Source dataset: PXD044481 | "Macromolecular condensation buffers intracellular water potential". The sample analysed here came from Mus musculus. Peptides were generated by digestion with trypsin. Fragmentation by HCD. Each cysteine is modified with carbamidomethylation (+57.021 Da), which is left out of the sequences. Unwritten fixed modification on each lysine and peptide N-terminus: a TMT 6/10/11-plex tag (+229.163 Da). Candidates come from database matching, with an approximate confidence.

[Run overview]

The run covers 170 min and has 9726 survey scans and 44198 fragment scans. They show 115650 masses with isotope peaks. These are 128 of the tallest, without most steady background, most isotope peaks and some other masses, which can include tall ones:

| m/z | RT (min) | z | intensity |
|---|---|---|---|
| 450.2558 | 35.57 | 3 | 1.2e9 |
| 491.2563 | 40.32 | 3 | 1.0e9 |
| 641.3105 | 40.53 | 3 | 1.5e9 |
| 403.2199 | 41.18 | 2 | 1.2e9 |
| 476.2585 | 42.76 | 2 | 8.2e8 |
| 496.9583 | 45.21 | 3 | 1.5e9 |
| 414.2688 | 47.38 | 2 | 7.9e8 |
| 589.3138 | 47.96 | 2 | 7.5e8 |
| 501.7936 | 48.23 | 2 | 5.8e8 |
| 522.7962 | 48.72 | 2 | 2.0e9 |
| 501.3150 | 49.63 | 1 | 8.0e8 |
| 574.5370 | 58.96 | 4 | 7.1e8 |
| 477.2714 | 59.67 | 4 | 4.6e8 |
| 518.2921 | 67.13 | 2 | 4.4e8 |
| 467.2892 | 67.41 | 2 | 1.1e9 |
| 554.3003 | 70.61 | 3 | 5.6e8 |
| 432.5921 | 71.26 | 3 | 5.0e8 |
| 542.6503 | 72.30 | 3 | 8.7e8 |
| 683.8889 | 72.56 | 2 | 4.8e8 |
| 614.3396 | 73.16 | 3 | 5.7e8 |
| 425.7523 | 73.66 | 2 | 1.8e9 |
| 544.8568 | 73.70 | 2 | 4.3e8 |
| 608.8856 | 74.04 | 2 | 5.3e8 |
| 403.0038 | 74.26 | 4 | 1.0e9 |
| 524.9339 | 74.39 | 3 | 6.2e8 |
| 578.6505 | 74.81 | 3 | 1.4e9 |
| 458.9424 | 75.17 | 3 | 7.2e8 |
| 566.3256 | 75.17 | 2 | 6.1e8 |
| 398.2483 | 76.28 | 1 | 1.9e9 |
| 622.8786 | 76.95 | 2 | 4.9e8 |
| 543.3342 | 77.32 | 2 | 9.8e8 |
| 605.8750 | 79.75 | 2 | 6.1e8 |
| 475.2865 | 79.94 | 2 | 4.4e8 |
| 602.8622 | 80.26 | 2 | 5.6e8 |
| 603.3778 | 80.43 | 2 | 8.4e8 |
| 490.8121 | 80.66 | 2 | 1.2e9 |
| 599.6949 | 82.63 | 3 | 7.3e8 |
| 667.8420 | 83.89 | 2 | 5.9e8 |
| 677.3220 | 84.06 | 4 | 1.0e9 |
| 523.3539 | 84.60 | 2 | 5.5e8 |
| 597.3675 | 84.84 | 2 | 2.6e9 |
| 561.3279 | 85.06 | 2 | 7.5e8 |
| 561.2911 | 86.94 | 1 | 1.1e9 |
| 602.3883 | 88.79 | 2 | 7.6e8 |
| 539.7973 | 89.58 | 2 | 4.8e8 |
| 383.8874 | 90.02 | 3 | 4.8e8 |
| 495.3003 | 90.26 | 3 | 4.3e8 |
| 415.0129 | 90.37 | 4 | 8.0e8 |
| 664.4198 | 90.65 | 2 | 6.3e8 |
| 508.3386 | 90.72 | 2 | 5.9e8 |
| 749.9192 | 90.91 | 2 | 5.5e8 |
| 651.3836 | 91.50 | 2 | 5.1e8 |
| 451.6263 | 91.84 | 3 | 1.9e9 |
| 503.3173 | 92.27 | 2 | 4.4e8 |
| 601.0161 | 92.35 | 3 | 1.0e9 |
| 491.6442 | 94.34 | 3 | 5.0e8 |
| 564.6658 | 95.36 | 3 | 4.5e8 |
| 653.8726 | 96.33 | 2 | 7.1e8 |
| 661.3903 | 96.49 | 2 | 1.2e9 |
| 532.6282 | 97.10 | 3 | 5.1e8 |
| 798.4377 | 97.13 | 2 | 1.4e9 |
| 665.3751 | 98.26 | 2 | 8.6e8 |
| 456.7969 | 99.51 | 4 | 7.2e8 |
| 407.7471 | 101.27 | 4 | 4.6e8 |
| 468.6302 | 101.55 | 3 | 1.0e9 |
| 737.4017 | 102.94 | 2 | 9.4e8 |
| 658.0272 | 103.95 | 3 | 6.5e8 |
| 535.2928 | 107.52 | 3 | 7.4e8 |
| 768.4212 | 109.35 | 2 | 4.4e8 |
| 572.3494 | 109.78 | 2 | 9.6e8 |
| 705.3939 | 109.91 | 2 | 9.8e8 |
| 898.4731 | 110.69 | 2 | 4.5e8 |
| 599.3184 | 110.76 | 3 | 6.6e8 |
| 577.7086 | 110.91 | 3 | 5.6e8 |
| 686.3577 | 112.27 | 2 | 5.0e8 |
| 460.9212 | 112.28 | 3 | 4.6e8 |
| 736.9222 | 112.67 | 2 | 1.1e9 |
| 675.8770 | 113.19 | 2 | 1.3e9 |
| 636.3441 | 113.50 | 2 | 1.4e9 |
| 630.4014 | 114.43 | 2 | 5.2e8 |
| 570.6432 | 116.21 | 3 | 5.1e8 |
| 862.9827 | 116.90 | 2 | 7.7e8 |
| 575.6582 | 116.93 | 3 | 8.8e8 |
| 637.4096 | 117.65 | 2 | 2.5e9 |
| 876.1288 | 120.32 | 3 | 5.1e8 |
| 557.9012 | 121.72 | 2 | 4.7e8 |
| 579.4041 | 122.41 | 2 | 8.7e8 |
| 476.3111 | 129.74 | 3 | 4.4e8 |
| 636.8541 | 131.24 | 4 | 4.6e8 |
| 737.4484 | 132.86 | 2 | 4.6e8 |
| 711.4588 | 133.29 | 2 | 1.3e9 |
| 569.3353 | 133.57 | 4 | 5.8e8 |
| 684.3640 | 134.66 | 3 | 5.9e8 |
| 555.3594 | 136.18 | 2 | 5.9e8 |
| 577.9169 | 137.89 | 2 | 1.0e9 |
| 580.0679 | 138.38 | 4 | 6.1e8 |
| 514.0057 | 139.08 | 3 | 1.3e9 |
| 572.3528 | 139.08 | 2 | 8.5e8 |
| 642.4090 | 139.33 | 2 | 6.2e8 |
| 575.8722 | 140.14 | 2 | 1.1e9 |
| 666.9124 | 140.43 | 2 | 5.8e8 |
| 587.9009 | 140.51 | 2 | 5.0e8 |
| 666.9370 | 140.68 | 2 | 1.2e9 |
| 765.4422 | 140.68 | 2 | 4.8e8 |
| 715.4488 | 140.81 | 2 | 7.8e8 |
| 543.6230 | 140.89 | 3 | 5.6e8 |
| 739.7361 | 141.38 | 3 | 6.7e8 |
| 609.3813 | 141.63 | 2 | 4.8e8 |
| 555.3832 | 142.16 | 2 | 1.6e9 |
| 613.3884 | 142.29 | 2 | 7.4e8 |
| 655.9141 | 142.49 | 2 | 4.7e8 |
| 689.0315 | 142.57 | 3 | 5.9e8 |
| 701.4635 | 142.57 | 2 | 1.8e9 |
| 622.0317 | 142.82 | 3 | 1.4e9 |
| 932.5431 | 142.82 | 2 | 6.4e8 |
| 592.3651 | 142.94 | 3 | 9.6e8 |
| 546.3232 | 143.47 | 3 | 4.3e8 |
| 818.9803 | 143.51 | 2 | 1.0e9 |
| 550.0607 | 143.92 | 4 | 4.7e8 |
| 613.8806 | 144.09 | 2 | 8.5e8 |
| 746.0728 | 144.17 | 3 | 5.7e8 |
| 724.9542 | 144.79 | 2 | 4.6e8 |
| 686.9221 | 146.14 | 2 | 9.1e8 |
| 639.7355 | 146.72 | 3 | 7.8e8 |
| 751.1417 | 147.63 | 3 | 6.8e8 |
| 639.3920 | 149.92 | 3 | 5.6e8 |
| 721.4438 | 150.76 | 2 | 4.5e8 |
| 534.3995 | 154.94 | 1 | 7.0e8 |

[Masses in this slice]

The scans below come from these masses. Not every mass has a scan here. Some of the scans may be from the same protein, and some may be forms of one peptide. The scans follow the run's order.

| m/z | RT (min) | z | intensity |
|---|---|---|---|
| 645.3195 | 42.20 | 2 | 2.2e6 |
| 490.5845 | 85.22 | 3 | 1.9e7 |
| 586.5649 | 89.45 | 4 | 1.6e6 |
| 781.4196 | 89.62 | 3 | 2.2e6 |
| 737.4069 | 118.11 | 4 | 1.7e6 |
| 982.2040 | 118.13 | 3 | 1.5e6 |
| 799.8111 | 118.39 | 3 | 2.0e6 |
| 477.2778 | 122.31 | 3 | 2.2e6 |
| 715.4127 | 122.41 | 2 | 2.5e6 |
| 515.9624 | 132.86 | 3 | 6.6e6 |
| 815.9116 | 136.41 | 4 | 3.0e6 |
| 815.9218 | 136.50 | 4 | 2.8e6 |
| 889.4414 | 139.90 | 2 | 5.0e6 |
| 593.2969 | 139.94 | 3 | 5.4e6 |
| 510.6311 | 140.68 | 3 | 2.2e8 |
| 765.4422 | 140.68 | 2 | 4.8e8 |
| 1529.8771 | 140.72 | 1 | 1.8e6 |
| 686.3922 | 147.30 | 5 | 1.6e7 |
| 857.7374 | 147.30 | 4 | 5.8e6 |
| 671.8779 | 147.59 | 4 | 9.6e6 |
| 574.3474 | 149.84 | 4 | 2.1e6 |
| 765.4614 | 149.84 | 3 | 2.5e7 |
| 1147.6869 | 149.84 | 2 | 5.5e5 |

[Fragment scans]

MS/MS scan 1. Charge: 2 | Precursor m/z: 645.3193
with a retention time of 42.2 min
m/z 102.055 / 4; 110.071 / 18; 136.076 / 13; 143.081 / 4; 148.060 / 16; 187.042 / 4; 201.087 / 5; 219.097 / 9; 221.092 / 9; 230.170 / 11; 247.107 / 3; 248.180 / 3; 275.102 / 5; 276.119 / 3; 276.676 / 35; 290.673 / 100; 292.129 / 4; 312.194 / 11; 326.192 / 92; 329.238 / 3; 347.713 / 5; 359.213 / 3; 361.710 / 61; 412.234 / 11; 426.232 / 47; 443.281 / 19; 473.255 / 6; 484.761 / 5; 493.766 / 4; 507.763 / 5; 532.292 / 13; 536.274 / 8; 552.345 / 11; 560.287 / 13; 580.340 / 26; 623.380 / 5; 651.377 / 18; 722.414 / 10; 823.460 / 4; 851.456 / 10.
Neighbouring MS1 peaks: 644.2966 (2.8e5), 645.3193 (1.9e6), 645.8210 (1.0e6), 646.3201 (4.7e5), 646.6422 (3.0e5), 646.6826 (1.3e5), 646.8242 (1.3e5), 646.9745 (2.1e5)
Putative peptide: VGGHAAEYGAE (prob. 99%)
From: Hemoglobin subunit alpha (HBA, P01966, Bos taurus) (or a close relative), a common contaminant
Peaks accounted for:
m/z 102.055 / 4 <immonium E>; 110.071 / 18 <immonium H>; 136.076 / 13 <immonium Y>; 143.081 / 4 <int(AA)>; 148.060 / 16 <y1>; 187.042 / 4 <none>; 201.087 / 5 <y2-H2O>; 219.097 / 9 <y2>; 221.092 / 9 <int(YG)>; 230.170 / 11 <intact tag>; 247.107 / 3 <none>; 248.180 / 3 <none>; 275.102 / 5 <none>; 276.119 / 3 <y3>; 276.676 / 35 <none>; 290.673 / 100 <none>; 292.129 / 4 <int(YGA)>; 312.194 / 11 <none>; 326.192 / 92 <b5++>; 329.238 / 3 <b1>; 347.713 / 5 <none>; 359.213 / 3 <none>; 361.710 / 61 <b6++>; 412.234 / 11 <none>; 426.232 / 47 <b7++>; 443.281 / 19 <b3>; 473.255 / 6 <none>; 484.761 / 5 <none>; 493.766 / 4 <none>; 507.763 / 5 <b8++>; 532.292 / 13 <none>; 536.274 / 8 <b9++>; 552.345 / 11 <a4>; 560.287 / 13 <none>; 580.340 / 26 <b4>; 623.380 / 5 <a5>; 651.377 / 18 <b5>; 722.414 / 10 <b6>; 823.460 / 4 <a7>; 851.456 / 10 <b7>.

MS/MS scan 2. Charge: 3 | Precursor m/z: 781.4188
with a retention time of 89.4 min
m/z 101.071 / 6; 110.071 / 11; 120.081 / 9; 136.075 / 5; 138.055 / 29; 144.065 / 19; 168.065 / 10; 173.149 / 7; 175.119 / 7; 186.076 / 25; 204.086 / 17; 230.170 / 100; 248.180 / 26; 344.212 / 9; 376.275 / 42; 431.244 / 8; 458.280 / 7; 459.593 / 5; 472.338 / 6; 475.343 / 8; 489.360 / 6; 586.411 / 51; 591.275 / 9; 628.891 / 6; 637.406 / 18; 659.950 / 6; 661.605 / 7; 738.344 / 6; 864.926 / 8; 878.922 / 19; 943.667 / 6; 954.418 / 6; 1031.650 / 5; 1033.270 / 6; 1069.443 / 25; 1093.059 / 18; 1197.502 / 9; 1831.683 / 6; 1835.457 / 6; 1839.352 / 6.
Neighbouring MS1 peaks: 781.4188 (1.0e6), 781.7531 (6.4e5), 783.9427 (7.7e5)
Putative peptide: NSCFSEDQMAKPIK (prob. 99%)
From: Serine/threonine-protein kinase SMG1 (Smg1, Q8BKX6)
Peaks accounted for:
m/z 101.071 / 6 <immonium Q>; 110.071 / 11 <none>; 120.081 / 9 <immonium F>; 136.075 / 5 <none>; 138.055 / 29 <none>; 144.065 / 19 <none>; 168.065 / 10 <none>; 173.149 / 7 <none>; 175.119 / 7 <none>; 186.076 / 25 <none>; 204.086 / 17 <none>; 230.170 / 100 <intact tag>; 248.180 / 26 <none>; 344.212 / 9 <b1>; 376.275 / 42 <y1>; 431.244 / 8 <b2>; 458.280 / 7 <none>; 459.593 / 5 <none>; 472.338 / 6 <y4++>; 475.343 / 8 <none>; 489.360 / 6 <y2>; 586.411 / 51 <y3>; 591.275 / 9 <b3>; 628.891 / 6 <y7-NH3++>; 637.406 / 18 <y7++>; 659.950 / 6 <none>; 661.605 / 7 <none>; 738.344 / 6 <b4>; 864.926 / 8 <none>; 878.922 / 19 <b11++>; 943.667 / 6 <y4>; 954.418 / 6 <b6>; 1031.650 / 5 <none>; 1033.270 / 6 <none>; 1069.443 / 25 <b7>; 1093.059 / 18 <none>; 1197.502 / 9 <b8>; 1831.683 / 6 <none>; 1835.457 / 6 <none>; 1839.352 / 6 <none>.

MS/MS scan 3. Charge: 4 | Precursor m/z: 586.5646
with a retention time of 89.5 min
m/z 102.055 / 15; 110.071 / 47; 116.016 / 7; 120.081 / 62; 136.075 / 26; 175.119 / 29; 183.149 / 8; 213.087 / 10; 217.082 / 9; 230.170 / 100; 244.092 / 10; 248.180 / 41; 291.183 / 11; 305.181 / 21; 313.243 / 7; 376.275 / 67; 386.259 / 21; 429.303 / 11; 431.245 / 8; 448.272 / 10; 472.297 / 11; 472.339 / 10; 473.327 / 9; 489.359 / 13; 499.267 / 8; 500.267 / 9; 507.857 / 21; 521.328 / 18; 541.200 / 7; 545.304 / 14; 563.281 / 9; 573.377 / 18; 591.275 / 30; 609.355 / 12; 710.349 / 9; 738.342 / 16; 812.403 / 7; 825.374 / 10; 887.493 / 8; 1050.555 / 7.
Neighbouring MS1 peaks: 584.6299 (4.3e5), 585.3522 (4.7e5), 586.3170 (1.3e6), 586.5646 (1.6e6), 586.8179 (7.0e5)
Putative peptide: NSCFSEDQMAKPIK via the M+1 peak (prob. 95%)
From: Serine/threonine-protein kinase SMG1 (Smg1, Q8BKX6)
Peaks accounted for:
m/z 102.055 / 15 <immonium E>; 110.071 / 47 <none>; 116.016 / 7 <none>; 120.081 / 62 <immonium F>; 136.075 / 26 <none>; 175.119 / 29 <none>; 183.149 / 8 <none>; 213.087 / 10 <none>; 217.082 / 9 <none>; 230.170 / 100 <intact tag>; 244.092 / 10 <none>; 248.180 / 41 <none>; 291.183 / 11 <none>; 305.181 / 21 <none>; 313.243 / 7 <none>; 376.275 / 67 <y1>; 386.259 / 21 <none>; 429.303 / 11 <none>; 431.245 / 8 <b2>; 448.272 / 10 <none>; 472.297 / 11 <none>; 472.339 / 10 <y4++>; 473.327 / 9 <none>; 489.359 / 13 <y2>; 499.267 / 8 <none>; 500.267 / 9 <none>; 507.857 / 21 <y5++>; 521.328 / 18 <none>; 541.200 / 7 <none>; 545.304 / 14 <none>; 563.281 / 9 <a3>; 573.377 / 18 <y6++>; 591.275 / 30 <b3>; 609.355 / 12 <none>; 710.349 / 9 <a4>; 738.342 / 16 <b4>; 812.403 / 7 <none>; 825.374 / 10 <b5>; 887.493 / 8 <none>; 1050.555 / 7 <none>.

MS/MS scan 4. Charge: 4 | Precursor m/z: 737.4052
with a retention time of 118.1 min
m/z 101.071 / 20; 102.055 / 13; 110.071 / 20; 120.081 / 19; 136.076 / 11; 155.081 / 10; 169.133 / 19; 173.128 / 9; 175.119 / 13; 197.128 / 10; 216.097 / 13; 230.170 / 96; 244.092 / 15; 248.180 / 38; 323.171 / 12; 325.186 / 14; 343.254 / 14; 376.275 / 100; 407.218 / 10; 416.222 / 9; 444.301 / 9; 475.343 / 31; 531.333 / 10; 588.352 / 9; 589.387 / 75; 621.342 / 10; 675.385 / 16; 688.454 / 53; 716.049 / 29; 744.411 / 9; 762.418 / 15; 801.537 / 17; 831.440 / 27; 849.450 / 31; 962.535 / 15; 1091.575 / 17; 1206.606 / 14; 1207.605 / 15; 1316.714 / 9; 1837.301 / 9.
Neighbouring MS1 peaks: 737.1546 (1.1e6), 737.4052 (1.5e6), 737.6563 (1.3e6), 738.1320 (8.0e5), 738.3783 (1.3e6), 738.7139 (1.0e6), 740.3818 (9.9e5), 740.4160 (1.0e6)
Putative peptide: TLSGSSSLEDQNTVNGPVQIVNVK via the M+2 peak (prob. 85%); else TLSGSSSLEDQNTVN(deam)GPVQIVNVK via the M+1 peak (prob. 10%)
The extra dalton could be deamidation or an isotope peak.
From: Serine/threonine-protein kinase SMG1 (Smg1, Q8BKX6)
Fragments explained for the leading candidate:
m/z 101.071 / 20 <immonium Q>; 102.055 / 13 <immonium E>; 110.071 / 20 <none>; 120.081 / 19 <none>; 136.076 / 11 <none>; 155.081 / 10 <int(GP)>; 169.133 / 19 <int(PV-CO)>; 173.128 / 9 <none>; 175.119 / 13 <none>; 197.128 / 10 <int(PV)>; 216.097 / 13 <int(NT)>; 230.170 / 96 <intact tag>; 244.092 / 15 <int(DQ)>; 248.180 / 38 <none>; 323.171 / 12 <none>; 325.186 / 14 <int(PVQ)>; 343.254 / 14 <none>; 376.275 / 100 <y1>; 407.218 / 10 <none>; 416.222 / 9 <none>; 444.301 / 9 <b2>; 475.343 / 31 <y2>; 531.333 / 10 <b3>; 588.352 / 9 <b4>; 589.387 / 75 <y3>; 621.342 / 10 <none>; 675.385 / 16 <b5>; 688.454 / 53 <y4>; 716.049 / 29 <none>; 744.411 / 9 <b6-H2O>; 762.418 / 15 <b6>; 801.537 / 17 <y5>; 831.440 / 27 <b7-H2O>; 849.450 / 31 <b7>; 962.535 / 15 <b8>; 1091.575 / 17 <b9>; 1206.606 / 14 <b10>; 1207.605 / 15 <b10 13C>; 1316.714 / 9 <none>; 1837.301 / 9 <none>.

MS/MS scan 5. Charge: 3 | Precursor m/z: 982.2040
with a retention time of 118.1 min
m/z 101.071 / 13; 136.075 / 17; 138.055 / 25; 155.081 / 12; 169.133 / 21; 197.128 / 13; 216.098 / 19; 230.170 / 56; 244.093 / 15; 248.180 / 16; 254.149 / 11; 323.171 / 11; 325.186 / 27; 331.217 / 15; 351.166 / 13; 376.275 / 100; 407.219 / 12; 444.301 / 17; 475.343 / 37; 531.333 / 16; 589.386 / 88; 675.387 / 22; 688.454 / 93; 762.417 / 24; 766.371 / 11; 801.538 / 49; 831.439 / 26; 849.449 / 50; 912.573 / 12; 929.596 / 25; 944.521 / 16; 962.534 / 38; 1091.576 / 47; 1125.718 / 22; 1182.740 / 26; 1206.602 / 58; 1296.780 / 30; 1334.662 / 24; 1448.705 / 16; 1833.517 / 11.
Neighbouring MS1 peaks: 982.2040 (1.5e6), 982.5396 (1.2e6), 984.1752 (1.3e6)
Putative peptide: TLSGSSSLEDQNTVNGPVQIVNVK (prob. 99%)
From: Serine/threonine-protein kinase SMG1 (Smg1, Q8BKX6)
Peaks accounted for:
m/z 101.071 / 13 <immonium Q>; 136.075 / 17 <none>; 138.055 / 25 <none>; 155.081 / 12 <int(GP)>; 169.133 / 21 <int(PV-CO)>; 197.128 / 13 <int(PV)>; 216.098 / 19 <int(NT)>; 230.170 / 56 <intact tag>; 244.093 / 15 <int(DQ)>; 248.180 / 16 <none>; 254.149 / 11 <int(GPV)>; 323.171 / 11 <none>; 325.186 / 27 <int(PVQ)>; 331.217 / 15 <b1>; 351.166 / 13 <none>; 376.275 / 100 <y1>; 407.219 / 12 <none>; 444.301 / 17 <b2>; 475.343 / 37 <y2>; 531.333 / 16 <b3>; 589.386 / 88 <y3>; 675.387 / 22 <b5>; 688.454 / 93 <y4>; 762.417 / 24 <b6>; 766.371 / 11 <none>; 801.538 / 49 <y5>; 831.439 / 26 <b7-H2O>; 849.449 / 50 <b7>; 912.573 / 12 <y6-NH3>; 929.596 / 25 <y6>; 944.521 / 16 <b8-H2O>; 962.534 / 38 <b8>; 1091.576 / 47 <b9>; 1125.718 / 22 <y8>; 1182.740 / 26 <y9>; 1206.602 / 58 <b10>; 1296.780 / 30 <y10>; 1334.662 / 24 <b11>; 1448.705 / 16 <b12>; 1833.517 / 11 <none>.

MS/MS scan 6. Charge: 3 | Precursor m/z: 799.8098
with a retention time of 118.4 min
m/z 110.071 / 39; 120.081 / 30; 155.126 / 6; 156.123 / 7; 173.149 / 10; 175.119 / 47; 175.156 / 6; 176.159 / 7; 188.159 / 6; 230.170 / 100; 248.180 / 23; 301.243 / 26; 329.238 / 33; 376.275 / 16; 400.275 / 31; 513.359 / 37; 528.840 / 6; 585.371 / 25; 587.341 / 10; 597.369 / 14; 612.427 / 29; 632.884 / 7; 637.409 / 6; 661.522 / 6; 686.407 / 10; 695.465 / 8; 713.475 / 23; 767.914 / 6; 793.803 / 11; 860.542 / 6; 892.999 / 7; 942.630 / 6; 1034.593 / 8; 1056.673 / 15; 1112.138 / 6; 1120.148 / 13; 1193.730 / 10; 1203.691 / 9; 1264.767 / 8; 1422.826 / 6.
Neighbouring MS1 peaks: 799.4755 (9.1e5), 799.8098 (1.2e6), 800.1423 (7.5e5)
Putative peptide: VALVTFNSAAHNKPSLIR via the M+1 peak (prob. 99%)
From: Cullin-associated NEDD8-dissociated protein 1 (Cand1, Q6ZQ38)
Peaks accounted for:
m/z 110.071 / 39 <immonium H>; 120.081 / 30 <immonium F>; 155.126 / 6 <none>; 156.123 / 7 <none>; 173.149 / 10 <none>; 175.119 / 47 <y1>; 175.156 / 6 <none>; 176.159 / 7 <none>; 188.159 / 6 <none>; 230.170 / 100 <intact tag>; 248.180 / 23 <none>; 301.243 / 26 <a1>; 329.238 / 33 <b1>; 376.275 / 16 <none>; 400.275 / 31 <b2>; 513.359 / 37 <b3>; 528.840 / 6 <y7++>; 585.371 / 25 <y5>; 587.341 / 10 <none>; 597.369 / 14 <y8++>; 612.427 / 29 <b4>; 632.884 / 7 <y9++>; 637.409 / 6 <none>; 661.522 / 6 <none>; 686.407 / 10 <none>; 695.465 / 8 <b5-H2O>; 713.475 / 23 <b5>; 767.914 / 6 <none>; 793.803 / 11 <precursor-NH3+++>; 860.542 / 6 <b6>; 892.999 / 7 <y14++>; 942.630 / 6 <y6>; 1034.593 / 8 <y17++>; 1056.673 / 15 <y7>; 1112.138 / 6 <none>; 1120.148 / 13 <none>; 1193.730 / 10 <y8>; 1203.691 / 9 <b10>; 1264.767 / 8 <y9>; 1422.826 / 6 <y11>.

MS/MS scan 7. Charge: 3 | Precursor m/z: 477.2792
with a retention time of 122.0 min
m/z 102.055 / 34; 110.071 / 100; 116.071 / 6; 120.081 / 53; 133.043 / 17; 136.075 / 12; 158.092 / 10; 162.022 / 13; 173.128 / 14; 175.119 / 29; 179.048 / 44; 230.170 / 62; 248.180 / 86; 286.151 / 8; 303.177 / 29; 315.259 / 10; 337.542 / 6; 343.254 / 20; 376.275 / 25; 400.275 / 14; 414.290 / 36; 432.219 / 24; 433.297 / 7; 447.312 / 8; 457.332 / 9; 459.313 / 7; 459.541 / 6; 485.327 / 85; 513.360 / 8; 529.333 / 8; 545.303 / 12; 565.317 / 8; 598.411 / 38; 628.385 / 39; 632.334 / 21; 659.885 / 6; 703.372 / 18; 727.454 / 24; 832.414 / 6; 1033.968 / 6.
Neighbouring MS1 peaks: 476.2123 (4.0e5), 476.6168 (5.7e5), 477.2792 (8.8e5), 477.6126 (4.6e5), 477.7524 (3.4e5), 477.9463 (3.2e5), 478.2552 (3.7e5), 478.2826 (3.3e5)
Putative peptide: LAALEASIEQR (prob. 99%)
From: Serine/threonine-protein kinase SMG1 (Smg1, Q8BKX6)
Peaks accounted for:
m/z 102.055 / 34 <immonium E>; 110.071 / 100 <none>; 116.071 / 6 <none>; 120.081 / 53 <none>; 133.043 / 17 <none>; 136.075 / 12 <none>; 158.092 / 10 <y1-NH3>; 162.022 / 13 <none>; 173.128 / 14 <none>; 175.119 / 29 <y1>; 179.048 / 44 <none>; 230.170 / 62 <intact tag>; 248.180 / 86 <none>; 286.151 / 8 <y2-NH3>; 303.177 / 29 <y2>; 315.259 / 10 <a1>; 337.542 / 6 <none>; 343.254 / 20 <b1>; 376.275 / 25 <none>; 400.275 / 14 <none>; 414.290 / 36 <b2>; 432.219 / 24 <y3>; 433.297 / 7 <none>; 447.312 / 8 <none>; 457.332 / 9 <a3>; 459.313 / 7 <none>; 459.541 / 6 <none>; 485.327 / 85 <b3>; 513.360 / 8 <none>; 529.333 / 8 <none>; 545.303 / 12 <y4>; 565.317 / 8 <none>; 598.411 / 38 <b4>; 628.385 / 39 <none>; 632.334 / 21 <y5>; 659.885 / 6 <none>; 703.372 / 18 <y6>; 727.454 / 24 <b5>; 832.414 / 6 <y7>; 1033.968 / 6 <none>.

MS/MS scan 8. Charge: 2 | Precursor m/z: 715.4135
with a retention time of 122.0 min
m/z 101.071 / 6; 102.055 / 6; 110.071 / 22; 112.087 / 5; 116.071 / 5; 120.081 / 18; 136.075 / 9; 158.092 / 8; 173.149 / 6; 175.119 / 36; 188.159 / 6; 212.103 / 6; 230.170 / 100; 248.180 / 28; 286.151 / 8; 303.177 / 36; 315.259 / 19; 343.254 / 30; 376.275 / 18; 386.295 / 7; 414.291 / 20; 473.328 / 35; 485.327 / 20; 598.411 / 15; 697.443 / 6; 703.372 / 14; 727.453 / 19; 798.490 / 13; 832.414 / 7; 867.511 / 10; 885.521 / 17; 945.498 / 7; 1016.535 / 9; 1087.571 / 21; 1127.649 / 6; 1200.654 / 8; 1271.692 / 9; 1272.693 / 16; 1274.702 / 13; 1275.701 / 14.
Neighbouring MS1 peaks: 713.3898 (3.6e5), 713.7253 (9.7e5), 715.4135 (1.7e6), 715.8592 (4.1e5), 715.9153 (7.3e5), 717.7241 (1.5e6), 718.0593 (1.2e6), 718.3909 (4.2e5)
Same neutral mass as scan 7, in a different charge state and at about the same time. Recurring here: scan 7's b2, b3, b4, b5, y1, y2, y6 and y7.
Putative peptide: LAALEASIEQR (prob. 99%)
From: Serine/threonine-protein kinase SMG1 (Smg1, Q8BKX6)
Peaks accounted for:
m/z 101.071 / 6 <immonium Q>; 102.055 / 6 <immonium E>; 110.071 / 22 <none>; 112.087 / 5 <immonium R-NH3>; 116.071 / 5 <none>; 120.081 / 18 <none>; 136.075 / 9 <none>; 158.092 / 8 <y1-NH3>; 173.149 / 6 <none>; 175.119 / 36 <y1>; 188.159 / 6 <none>; 212.103 / 6 <none>; 230.170 / 100 <intact tag>; 248.180 / 28 <none>; 286.151 / 8 <y2-NH3>; 303.177 / 36 <y2>; 315.259 / 19 <a1>; 343.254 / 30 <b1>; 376.275 / 18 <none>; 386.295 / 7 <a2>; 414.291 / 20 <b2>; 473.328 / 35 <none>; 485.327 / 20 <b3>; 598.411 / 15 <b4>; 697.443 / 6 <none>; 703.372 / 14 <y6>; 727.453 / 19 <b5>; 798.490 / 13 <b6>; 832.414 / 7 <y7>; 867.511 / 10 <b7-H2O>; 885.521 / 17 <b7>; 945.498 / 7 <y8>; 1016.535 / 9 <y9>; 1087.571 / 21 <y10>; 1127.649 / 6 <b9>; 1200.654 / 8 <none>; 1271.692 / 9 <none>; 1272.693 / 16 <none>; 1274.702 / 13 <none>; 1275.701 / 14 <none>.

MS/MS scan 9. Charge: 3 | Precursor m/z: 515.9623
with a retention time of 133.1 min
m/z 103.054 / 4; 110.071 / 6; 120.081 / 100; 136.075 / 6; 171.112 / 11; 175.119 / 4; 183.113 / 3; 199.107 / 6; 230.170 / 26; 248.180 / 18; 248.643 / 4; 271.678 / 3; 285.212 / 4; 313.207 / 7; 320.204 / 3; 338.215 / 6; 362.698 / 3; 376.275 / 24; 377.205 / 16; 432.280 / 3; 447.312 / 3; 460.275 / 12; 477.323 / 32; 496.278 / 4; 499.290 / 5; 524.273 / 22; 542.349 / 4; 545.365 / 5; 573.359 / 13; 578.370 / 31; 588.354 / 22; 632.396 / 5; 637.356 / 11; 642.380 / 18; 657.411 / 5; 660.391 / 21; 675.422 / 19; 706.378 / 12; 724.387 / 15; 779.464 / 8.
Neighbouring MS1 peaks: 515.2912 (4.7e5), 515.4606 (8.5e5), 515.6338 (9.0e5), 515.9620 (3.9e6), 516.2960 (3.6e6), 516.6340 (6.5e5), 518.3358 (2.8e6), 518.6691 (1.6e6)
Putative peptide: M(ox)FLSFPTTK (prob. 99%)
From: Hemoglobin subunit alpha (HBA, P01966, Bos taurus) (or a close relative), a common contaminant
Peaks accounted for:
m/z 103.054 / 4 <none>; 110.071 / 6 <none>; 120.081 / 100 <immonium F>; 136.075 / 6 <none>; 171.112 / 11 <int(PT-CO)>; 175.119 / 4 <none>; 183.113 / 3 <none>; 199.107 / 6 <int(PT)>; 230.170 / 26 <intact tag>; 248.180 / 18 <none>; 248.643 / 4 <none>; 271.678 / 3 <none>; 285.212 / 4 <none>; 313.207 / 7 <none>; 320.204 / 3 <none>; 338.215 / 6 <y4++>; 362.698 / 3 <none>; 376.275 / 24 <y1>; 377.205 / 16 <b1>; 432.280 / 3 <none>; 447.312 / 3 <none>; 460.275 / 12 <b2-CH4SO>; 477.323 / 32 <y2>; 496.278 / 4 <a2>; 499.290 / 5 <none>; 524.273 / 22 <b2>; 542.349 / 4 <none>; 545.365 / 5 <none>; 573.359 / 13 <b3-CH4SO>; 578.370 / 31 <y3>; 588.354 / 22 <none>; 632.396 / 5 <none>; 637.356 / 11 <b3>; 642.380 / 18 <none>; 657.411 / 5 <y4-H2O>; 660.391 / 21 <b4-CH4SO>; 675.422 / 19 <y4>; 706.378 / 12 <b4-H2O>; 724.387 / 15 <b4>; 779.464 / 8 <none>.

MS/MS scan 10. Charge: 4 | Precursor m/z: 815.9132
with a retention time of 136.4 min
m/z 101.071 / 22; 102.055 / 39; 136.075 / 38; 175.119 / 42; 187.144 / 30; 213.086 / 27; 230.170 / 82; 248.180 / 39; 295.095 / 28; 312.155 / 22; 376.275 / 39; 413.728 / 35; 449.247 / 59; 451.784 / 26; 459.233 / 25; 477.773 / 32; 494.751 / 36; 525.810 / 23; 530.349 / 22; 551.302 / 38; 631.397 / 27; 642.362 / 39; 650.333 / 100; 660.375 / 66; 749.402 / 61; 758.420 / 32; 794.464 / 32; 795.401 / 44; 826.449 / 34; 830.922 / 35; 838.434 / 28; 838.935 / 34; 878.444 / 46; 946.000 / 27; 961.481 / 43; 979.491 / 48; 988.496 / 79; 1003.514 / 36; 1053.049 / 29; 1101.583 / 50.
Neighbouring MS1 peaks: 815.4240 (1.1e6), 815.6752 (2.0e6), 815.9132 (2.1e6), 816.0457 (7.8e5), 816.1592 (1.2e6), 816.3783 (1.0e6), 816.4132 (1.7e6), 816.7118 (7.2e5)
Putative peptide: EYQVETIVDTLCTN(deam)M(ox)LSDKEQLR (prob. 75%); else EYQVETIVDTLCTNM(ox)LSDKEQLR via the M+1 peak (prob. 5%); else something unlisted (prob. 20%)
The extra dalton could be deamidation or an isotope peak.
From: Cullin-associated NEDD8-dissociated protein 1 (Cand1, Q6ZQ38), if the peptide is right
Fragments explained for the leading candidate:
m/z 101.071 / 22 <immonium Q>; 102.055 / 39 <immonium E>; 136.075 / 38 <immonium Y>; 175.119 / 42 <y1>; 187.144 / 30 <none>; 213.086 / 27 <none>; 230.170 / 82 <intact tag>; 248.180 / 39 <none>; 295.095 / 28 <none>; 312.155 / 22 <none>; 376.275 / 39 <none>; 413.728 / 35 <none>; 449.247 / 59 <none>; 451.784 / 26 <y5++>; 459.233 / 25 <none>; 477.773 / 32 <none>; 494.751 / 36 <none>; 525.810 / 23 <none>; 530.349 / 22 <none>; 551.302 / 38 <none>; 631.397 / 27 <none>; 642.362 / 39 <none>; 650.333 / 100 <b3>; 660.375 / 66 <none>; 749.402 / 61 <b4>; 758.420 / 32 <none>; 794.464 / 32 <none>; 795.401 / 44 <none>; 826.449 / 34 <none>; 830.922 / 35 <none>; 838.434 / 28 <none>; 838.935 / 34 <none>; 878.444 / 46 <b5>; 946.000 / 27 <none>; 961.481 / 43 <b6-H2O>; 979.491 / 48 <b6>; 988.496 / 79 <none>; 1003.514 / 36 <none>; 1053.049 / 29 <none>; 1101.583 / 50 <none>.

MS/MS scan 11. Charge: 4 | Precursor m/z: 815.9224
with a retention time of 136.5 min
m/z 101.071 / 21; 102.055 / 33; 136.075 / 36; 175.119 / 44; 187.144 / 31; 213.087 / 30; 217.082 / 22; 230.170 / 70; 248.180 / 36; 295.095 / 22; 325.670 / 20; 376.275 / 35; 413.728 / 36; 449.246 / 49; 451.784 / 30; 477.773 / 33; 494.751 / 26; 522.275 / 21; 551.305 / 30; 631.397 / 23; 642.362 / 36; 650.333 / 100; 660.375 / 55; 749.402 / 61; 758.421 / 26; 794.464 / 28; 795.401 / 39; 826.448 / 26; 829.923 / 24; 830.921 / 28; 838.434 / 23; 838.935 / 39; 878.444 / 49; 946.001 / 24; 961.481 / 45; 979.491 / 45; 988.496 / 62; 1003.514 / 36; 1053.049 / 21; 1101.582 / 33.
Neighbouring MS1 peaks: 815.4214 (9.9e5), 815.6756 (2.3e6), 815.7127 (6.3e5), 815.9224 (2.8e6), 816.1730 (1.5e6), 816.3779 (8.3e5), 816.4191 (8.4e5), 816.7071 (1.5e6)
Putative peptide: EYQVETIVDTLCTNM(ox)LSDKEQLR via the M+1 peak (prob. 90%)
From: Cullin-associated NEDD8-dissociated protein 1 (Cand1, Q6ZQ38)
Peaks accounted for:
m/z 101.071 / 21 <immonium Q>; 102.055 / 33 <immonium E>; 136.075 / 36 <immonium Y>; 175.119 / 44 <y1>; 187.144 / 31 <none>; 213.087 / 30 <none>; 217.082 / 22 <none>; 230.170 / 70 <intact tag>; 248.180 / 36 <none>; 295.095 / 22 <none>; 325.670 / 20 <none>; 376.275 / 35 <none>; 413.728 / 36 <none>; 449.246 / 49 <none>; 451.784 / 30 <y5++>; 477.773 / 33 <none>; 494.751 / 26 <none>; 522.275 / 21 <b2>; 551.305 / 30 <none>; 631.397 / 23 <none>; 642.362 / 36 <none>; 650.333 / 100 <b3>; 660.375 / 55 <none>; 749.402 / 61 <b4>; 758.421 / 26 <none>; 794.464 / 28 <none>; 795.401 / 39 <none>; 826.448 / 26 <none>; 829.923 / 24 <none>; 830.921 / 28 <none>; 838.434 / 23 <none>; 838.935 / 39 <none>; 878.444 / 49 <b5>; 946.001 / 24 <none>; 961.481 / 45 <b6-H2O>; 979.491 / 45 <b6>; 988.496 / 62 <none>; 1003.514 / 36 <none>; 1053.049 / 21 <none>; 1101.582 / 33 <none>.

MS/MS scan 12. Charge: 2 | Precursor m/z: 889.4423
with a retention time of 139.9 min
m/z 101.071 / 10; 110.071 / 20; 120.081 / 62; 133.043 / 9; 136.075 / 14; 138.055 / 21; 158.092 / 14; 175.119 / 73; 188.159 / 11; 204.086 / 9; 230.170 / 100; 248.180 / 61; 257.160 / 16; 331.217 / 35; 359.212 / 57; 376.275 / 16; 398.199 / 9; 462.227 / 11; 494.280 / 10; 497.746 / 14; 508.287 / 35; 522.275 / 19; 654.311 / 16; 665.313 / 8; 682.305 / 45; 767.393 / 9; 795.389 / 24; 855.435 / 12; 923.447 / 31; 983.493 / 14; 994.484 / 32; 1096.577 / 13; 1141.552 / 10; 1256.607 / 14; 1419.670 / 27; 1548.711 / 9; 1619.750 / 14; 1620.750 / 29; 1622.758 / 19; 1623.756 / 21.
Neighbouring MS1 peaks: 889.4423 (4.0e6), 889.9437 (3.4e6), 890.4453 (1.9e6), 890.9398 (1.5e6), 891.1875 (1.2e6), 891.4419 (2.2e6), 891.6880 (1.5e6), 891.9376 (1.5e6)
Putative peptide: EYCIQAFESFVR (prob. 99%)
From: Cullin-associated NEDD8-dissociated protein 1 (Cand1, Q6ZQ38)
Peaks accounted for:
m/z 101.071 / 10 <immonium Q>; 110.071 / 20 <none>; 120.081 / 62 <immonium F>; 133.043 / 9 <immonium C(cam)>; 136.075 / 14 <immonium Y>; 138.055 / 21 <none>; 158.092 / 14 <y1-NH3>; 175.119 / 73 <y1>; 188.159 / 11 <none>; 204.086 / 9 <none>; 230.170 / 100 <intact tag>; 248.180 / 61 <none>; 257.160 / 16 <y2-NH3>; 331.217 / 35 <a1>; 359.212 / 57 <b1>; 376.275 / 16 <none>; 398.199 / 9 <none>; 462.227 / 11 <none>; 494.280 / 10 <a2>; 497.746 / 14 <none>; 508.287 / 35 <y4>; 522.275 / 19 <b2>; 654.311 / 16 <a3>; 665.313 / 8 <none>; 682.305 / 45 <b3>; 767.393 / 9 <a4>; 795.389 / 24 <b4>; 855.435 / 12 <y7>; 923.447 / 31 <b5>; 983.493 / 14 <y8>; 994.484 / 32 <b6>; 1096.577 / 13 <y9>; 1141.552 / 10 <b7>; 1256.607 / 14 <y10>; 1419.670 / 27 <y11>; 1548.711 / 9 <none>; 1619.750 / 14 <none>; 1620.750 / 29 <none>; 1622.758 / 19 <none>; 1623.756 / 21 <none>.

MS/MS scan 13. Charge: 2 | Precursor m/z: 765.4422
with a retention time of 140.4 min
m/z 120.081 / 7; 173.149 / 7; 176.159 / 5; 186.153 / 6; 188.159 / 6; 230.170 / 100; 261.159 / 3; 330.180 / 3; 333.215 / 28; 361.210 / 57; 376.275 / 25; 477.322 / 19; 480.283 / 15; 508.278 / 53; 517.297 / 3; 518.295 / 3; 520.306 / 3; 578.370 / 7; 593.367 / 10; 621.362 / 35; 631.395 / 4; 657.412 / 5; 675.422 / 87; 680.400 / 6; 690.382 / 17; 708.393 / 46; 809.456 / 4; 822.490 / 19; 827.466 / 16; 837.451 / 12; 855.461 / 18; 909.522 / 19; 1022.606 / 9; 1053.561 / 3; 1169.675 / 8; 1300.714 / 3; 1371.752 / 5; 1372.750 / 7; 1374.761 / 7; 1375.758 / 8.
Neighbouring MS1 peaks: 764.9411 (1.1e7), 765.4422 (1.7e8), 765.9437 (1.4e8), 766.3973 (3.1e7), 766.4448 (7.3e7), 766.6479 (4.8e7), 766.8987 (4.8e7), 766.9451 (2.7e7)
Relative to scan 9, this peptide measures about 16.00 Da lighter. The peaks in common include that scan's y1, y2, y3 and y4. Moved by the same mass: that scan's b1 to 361.210, b2 to 508.278, b3 to 621.362, b4 to 708.393.
Putative peptide: MFLSFPTTK (prob. 99%)
From: Hemoglobin subunit alpha (HBA, P01966, Bos taurus) (or a close relative), a common contaminant
Peaks accounted for:
m/z 120.081 / 7 <immonium F>; 173.149 / 7 <none>; 176.159 / 5 <none>; 186.153 / 6 <none>; 188.159 / 6 <none>; 230.170 / 100 <intact tag>; 261.159 / 3 <int(FL)>; 330.180 / 3 <none>; 333.215 / 28 <a1>; 361.210 / 57 <b1>; 376.275 / 25 <y1>; 477.322 / 19 <y2>; 480.283 / 15 <a2>; 508.278 / 53 <b2>; 517.297 / 3 <none>; 518.295 / 3 <none>; 520.306 / 3 <none>; 578.370 / 7 <y3>; 593.367 / 10 <a3>; 621.362 / 35 <b3>; 631.395 / 4 <none>; 657.412 / 5 <y4-H2O>; 675.422 / 87 <y4>; 680.400 / 6 <a4>; 690.382 / 17 <b4-H2O>; 708.393 / 46 <b4>; 809.456 / 4 <none>; 822.490 / 19 <y5>; 827.466 / 16 <a5>; 837.451 / 12 <b5-H2O>; 855.461 / 18 <b5>; 909.522 / 19 <y6>; 1022.606 / 9 <y7>; 1053.561 / 3 <b7>; 1169.675 / 8 <y8>; 1300.714 / 3 <none>; 1371.752 / 5 <none>; 1372.750 / 7 <none>; 1374.761 / 7 <none>; 1375.758 / 8 <none>.

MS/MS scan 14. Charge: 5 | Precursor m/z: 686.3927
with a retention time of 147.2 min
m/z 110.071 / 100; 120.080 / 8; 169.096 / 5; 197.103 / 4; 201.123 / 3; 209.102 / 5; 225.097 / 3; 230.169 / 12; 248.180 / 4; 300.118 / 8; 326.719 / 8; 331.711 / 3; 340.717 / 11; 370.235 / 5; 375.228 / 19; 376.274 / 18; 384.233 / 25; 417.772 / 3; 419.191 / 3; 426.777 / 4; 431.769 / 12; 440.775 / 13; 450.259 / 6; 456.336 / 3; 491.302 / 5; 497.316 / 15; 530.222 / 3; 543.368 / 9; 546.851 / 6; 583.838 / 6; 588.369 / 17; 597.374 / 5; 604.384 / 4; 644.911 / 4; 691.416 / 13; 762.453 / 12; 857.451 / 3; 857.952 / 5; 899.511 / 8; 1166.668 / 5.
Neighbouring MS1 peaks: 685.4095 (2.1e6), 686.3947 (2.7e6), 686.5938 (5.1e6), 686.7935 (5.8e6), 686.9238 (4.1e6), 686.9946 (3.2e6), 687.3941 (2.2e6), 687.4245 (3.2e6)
Putative peptide: LLSHSLLVTLASHLPSDFTPAVHASLDK (prob. 99%)
From: Hemoglobin subunit alpha (HBA, P01966, Bos taurus) (or a close relative), a common contaminant
Peaks accounted for:
m/z 110.071 / 100 <immonium H>; 120.080 / 8 <immonium F>; 169.096 / 5 <int(PA)>; 197.103 / 4 <int(SH-CO)>; 201.123 / 3 <int(LS)>; 209.102 / 5 <int(HA)>; 225.097 / 3 <int(SH)>; 230.169 / 12 <intact tag>; 248.180 / 4 <none>; 300.118 / 8 <int(PSD)>; 326.719 / 8 <none>; 331.711 / 3 <b4-H2O++>; 340.717 / 11 <b4++>; 370.235 / 5 <none>; 375.228 / 19 <b5-H2O++>; 376.274 / 18 <y1>; 384.233 / 25 <b5++>; 417.772 / 3 <none>; 419.191 / 3 <none>; 426.777 / 4 <none>; 431.769 / 12 <b6-H2O++>; 440.775 / 13 <b6++>; 450.259 / 6 <y6++>; 456.336 / 3 <b2>; 491.302 / 5 <y2>; 497.316 / 15 <b7++>; 530.222 / 3 <none>; 543.368 / 9 <b3>; 546.851 / 6 <b8++>; 583.838 / 6 <y9++>; 588.369 / 17 <b9-H2O++>; 597.374 / 5 <b9++>; 604.384 / 4 <y3>; 644.911 / 4 <b10-H2O++>; 691.416 / 13 <y4>; 762.453 / 12 <y5>; 857.451 / 3 <y14++>; 857.952 / 5 <y14++ 13C>; 899.511 / 8 <y6>; 1166.668 / 5 <y9>.

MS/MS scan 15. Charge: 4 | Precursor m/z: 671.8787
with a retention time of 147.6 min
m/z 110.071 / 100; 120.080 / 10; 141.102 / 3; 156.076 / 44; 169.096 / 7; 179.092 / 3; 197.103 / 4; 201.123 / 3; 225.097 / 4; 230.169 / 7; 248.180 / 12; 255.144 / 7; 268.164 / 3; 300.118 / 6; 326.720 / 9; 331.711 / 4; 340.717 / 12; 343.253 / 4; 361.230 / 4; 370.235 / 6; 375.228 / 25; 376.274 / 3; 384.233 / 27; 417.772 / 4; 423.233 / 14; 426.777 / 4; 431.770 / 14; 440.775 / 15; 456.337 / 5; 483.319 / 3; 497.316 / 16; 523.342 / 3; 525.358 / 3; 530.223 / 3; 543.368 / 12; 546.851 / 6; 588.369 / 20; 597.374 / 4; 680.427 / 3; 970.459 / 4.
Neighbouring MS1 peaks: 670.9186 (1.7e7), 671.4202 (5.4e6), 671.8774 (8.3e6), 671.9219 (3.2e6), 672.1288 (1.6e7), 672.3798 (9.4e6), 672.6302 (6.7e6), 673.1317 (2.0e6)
Against scan 14, the neutral mass is about 743.44 Da lighter. The peaks in common include that scan's b2, b3, b4++, b5++, b6++, b7++, b8++ and b9++. Shifted by that mass: scan 14's y9 to 423.233 (y4 here).
Putative peptide: LLSHSLLVTLASHLPSDFTPAVH (prob. 99%)
From: Hemoglobin subunit alpha (HBA, P01966, Bos taurus) (or a close relative), a common contaminant
Peaks accounted for:
m/z 110.071 / 100 <immonium H>; 120.080 / 10 <immonium F>; 141.102 / 3 <int(PA-CO)>; 156.076 / 44 <y1>; 169.096 / 7 <int(PA)>; 179.092 / 3 <none>; 197.103 / 4 <int(SH-CO)>; 201.123 / 3 <int(LS)>; 225.097 / 4 <int(SH)>; 230.169 / 7 <intact tag>; 248.180 / 12 <none>; 255.144 / 7 <y2>; 268.164 / 3 <int(PAV)>; 300.118 / 6 <int(PSD)>; 326.720 / 9 <none>; 331.711 / 4 <b4-H2O++>; 340.717 / 12 <b4++>; 343.253 / 4 <b1>; 361.230 / 4 <none>; 370.235 / 6 <none>; 375.228 / 25 <b5-H2O++>; 376.274 / 3 <none>; 384.233 / 27 <b5++>; 417.772 / 4 <none>; 423.233 / 14 <y4>; 426.777 / 4 <none>; 431.770 / 14 <b6-H2O++>; 440.775 / 15 <b6++>; 456.337 / 5 <b2>; 483.319 / 3 <none>; 497.316 / 16 <b7++>; 523.342 / 3 <none>; 525.358 / 3 <b3-H2O>; 530.223 / 3 <none>; 543.368 / 12 <b3>; 546.851 / 6 <b8++>; 588.369 / 20 <b9-H2O++>; 597.374 / 4 <b9++>; 680.427 / 3 <b4>; 970.459 / 4 <y9>.

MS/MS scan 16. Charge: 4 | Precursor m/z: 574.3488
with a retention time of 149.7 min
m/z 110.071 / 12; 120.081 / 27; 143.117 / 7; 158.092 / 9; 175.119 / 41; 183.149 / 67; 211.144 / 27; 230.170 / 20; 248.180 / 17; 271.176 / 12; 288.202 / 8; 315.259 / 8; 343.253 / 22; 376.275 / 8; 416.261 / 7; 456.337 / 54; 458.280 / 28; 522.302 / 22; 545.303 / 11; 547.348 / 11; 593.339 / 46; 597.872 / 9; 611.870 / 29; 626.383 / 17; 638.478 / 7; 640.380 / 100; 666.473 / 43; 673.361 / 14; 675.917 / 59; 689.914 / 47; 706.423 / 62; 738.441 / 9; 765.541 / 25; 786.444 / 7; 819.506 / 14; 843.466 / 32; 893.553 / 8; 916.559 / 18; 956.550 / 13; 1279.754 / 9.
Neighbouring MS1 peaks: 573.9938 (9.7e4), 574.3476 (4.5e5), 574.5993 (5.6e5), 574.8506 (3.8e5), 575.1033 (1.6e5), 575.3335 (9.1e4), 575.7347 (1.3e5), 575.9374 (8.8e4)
Putative peptide: IDLRPVLGEGVPILASFLR (prob. 99%)
From: Cullin-associated NEDD8-dissociated protein 1 (Cand1, Q6ZQ38)
Peaks accounted for:
m/z 110.071 / 12 <none>; 120.081 / 27 <immonium F>; 143.117 / 7 <none>; 158.092 / 9 <y1-NH3>; 175.119 / 41 <y1>; 183.149 / 67 <int(PI-CO)>; 211.144 / 27 <int(PI)>; 230.170 / 20 <intact tag>; 248.180 / 17 <none>; 271.176 / 12 <y2-NH3>; 288.202 / 8 <y2>; 315.259 / 8 <a1>; 343.253 / 22 <b1>; 376.275 / 8 <none>; 416.261 / 7 <none>; 456.337 / 54 <none>; 458.280 / 28 <b2>; 522.302 / 22 <y4>; 545.303 / 11 <none>; 547.348 / 11 <b8++>; 593.339 / 46 <y5>; 597.872 / 9 <none>; 611.870 / 29 <b9++>; 626.383 / 17 <none>; 638.478 / 7 <none>; 640.380 / 100 <b10++>; 666.473 / 43 <none>; 673.361 / 14 <none>; 675.917 / 59 <none>; 689.914 / 47 <b11++>; 706.423 / 62 <y6>; 738.441 / 9 <b12++>; 765.541 / 25 <none>; 786.444 / 7 <none>; 819.506 / 14 <y7>; 843.466 / 32 <none>; 893.553 / 8 <none>; 916.559 / 18 <y8>; 956.550 / 13 <none>; 1279.754 / 9 <b10>.

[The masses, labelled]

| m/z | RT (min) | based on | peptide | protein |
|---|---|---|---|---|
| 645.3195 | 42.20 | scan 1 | VGGHAAEYGAE | HBA of Bos taurus (or a close relative), a contaminant |
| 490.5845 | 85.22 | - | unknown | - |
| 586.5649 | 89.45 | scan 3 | NSCFSEDQMAKPIK via the M+1 peak | Smg1 |
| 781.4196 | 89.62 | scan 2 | NSCFSEDQMAKPIK | Smg1 |
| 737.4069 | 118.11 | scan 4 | TLSGSSSLEDQNTVNGPVQIVNVK via the M+2 peak | Smg1 |
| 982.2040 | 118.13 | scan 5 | TLSGSSSLEDQNTVNGPVQIVNVK | Smg1 |
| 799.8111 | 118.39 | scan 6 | VALVTFNSAAHNKPSLIR via the M+1 peak | Cand1 |
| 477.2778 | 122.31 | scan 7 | LAALEASIEQR | Smg1 |
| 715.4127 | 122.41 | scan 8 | LAALEASIEQR | Smg1 |
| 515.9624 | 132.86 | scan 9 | M(ox)FLSFPTTK | HBA of Bos taurus (or a close relative), a contaminant |
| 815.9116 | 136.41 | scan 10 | EYQVETIVDTLCTN(deam)M(ox)LSDKEQLR (uncertain) | Cand1, if the peptide is right |
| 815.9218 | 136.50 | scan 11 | EYQVETIVDTLCTNM(ox)LSDKEQLR via the M+1 peak | Cand1 |
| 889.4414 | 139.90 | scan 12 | EYCIQAFESFVR | Cand1 |
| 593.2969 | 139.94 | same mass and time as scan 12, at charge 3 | EYCIQAFESFVR | Cand1 |
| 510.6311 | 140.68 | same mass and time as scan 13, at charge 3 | MFLSFPTTK | HBA of Bos taurus (or a close relative), a contaminant |
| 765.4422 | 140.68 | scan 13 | MFLSFPTTK | HBA of Bos taurus (or a close relative), a contaminant |
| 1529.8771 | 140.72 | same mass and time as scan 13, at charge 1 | MFLSFPTTK | HBA of Bos taurus (or a close relative), a contaminant |
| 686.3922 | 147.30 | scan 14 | LLSHSLLVTLASHLPSDFTPAVHASLDK | HBA of Bos taurus (or a close relative), a contaminant |
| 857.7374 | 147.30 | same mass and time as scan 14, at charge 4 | LLSHSLLVTLASHLPSDFTPAVHASLDK | HBA of Bos taurus (or a close relative), a contaminant |
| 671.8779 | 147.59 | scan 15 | LLSHSLLVTLASHLPSDFTPAVH | HBA of Bos taurus (or a close relative), a contaminant |
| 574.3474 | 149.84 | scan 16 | IDLRPVLGEGVPILASFLR | Cand1 |
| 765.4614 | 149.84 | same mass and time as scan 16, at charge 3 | IDLRPVLGEGVPILASFLR | Cand1 |
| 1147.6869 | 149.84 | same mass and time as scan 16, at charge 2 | IDLRPVLGEGVPILASFLR | Cand1 |

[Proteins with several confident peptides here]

- Scans 1, 9, 13, 14 and 15: 4 peptides of Hemoglobin subunit alpha (HBA, P01966, Bos taurus), a common contaminant. These scans cover residues 18-28, 33-41 and 101-128 of its 142 residues.
- Scans 2, 3, 4, 5, 7 and 8: 3 peptides of Serine/threonine-protein kinase SMG1 (Smg1, Q8BKX6). These scans cover residues 3040-3063, 3068-3081 and 3247-3257 of its 3658 residues.
- Scans 6, 11, 12 and 16: 4 peptides of Cullin-associated NEDD8-dissociated protein 1 (Cand1, Q6ZQ38). These scans cover residues 81-103, 273-284, 642-660 and 1025-1042 of its 1230 residues. Scan 10 may belong here too.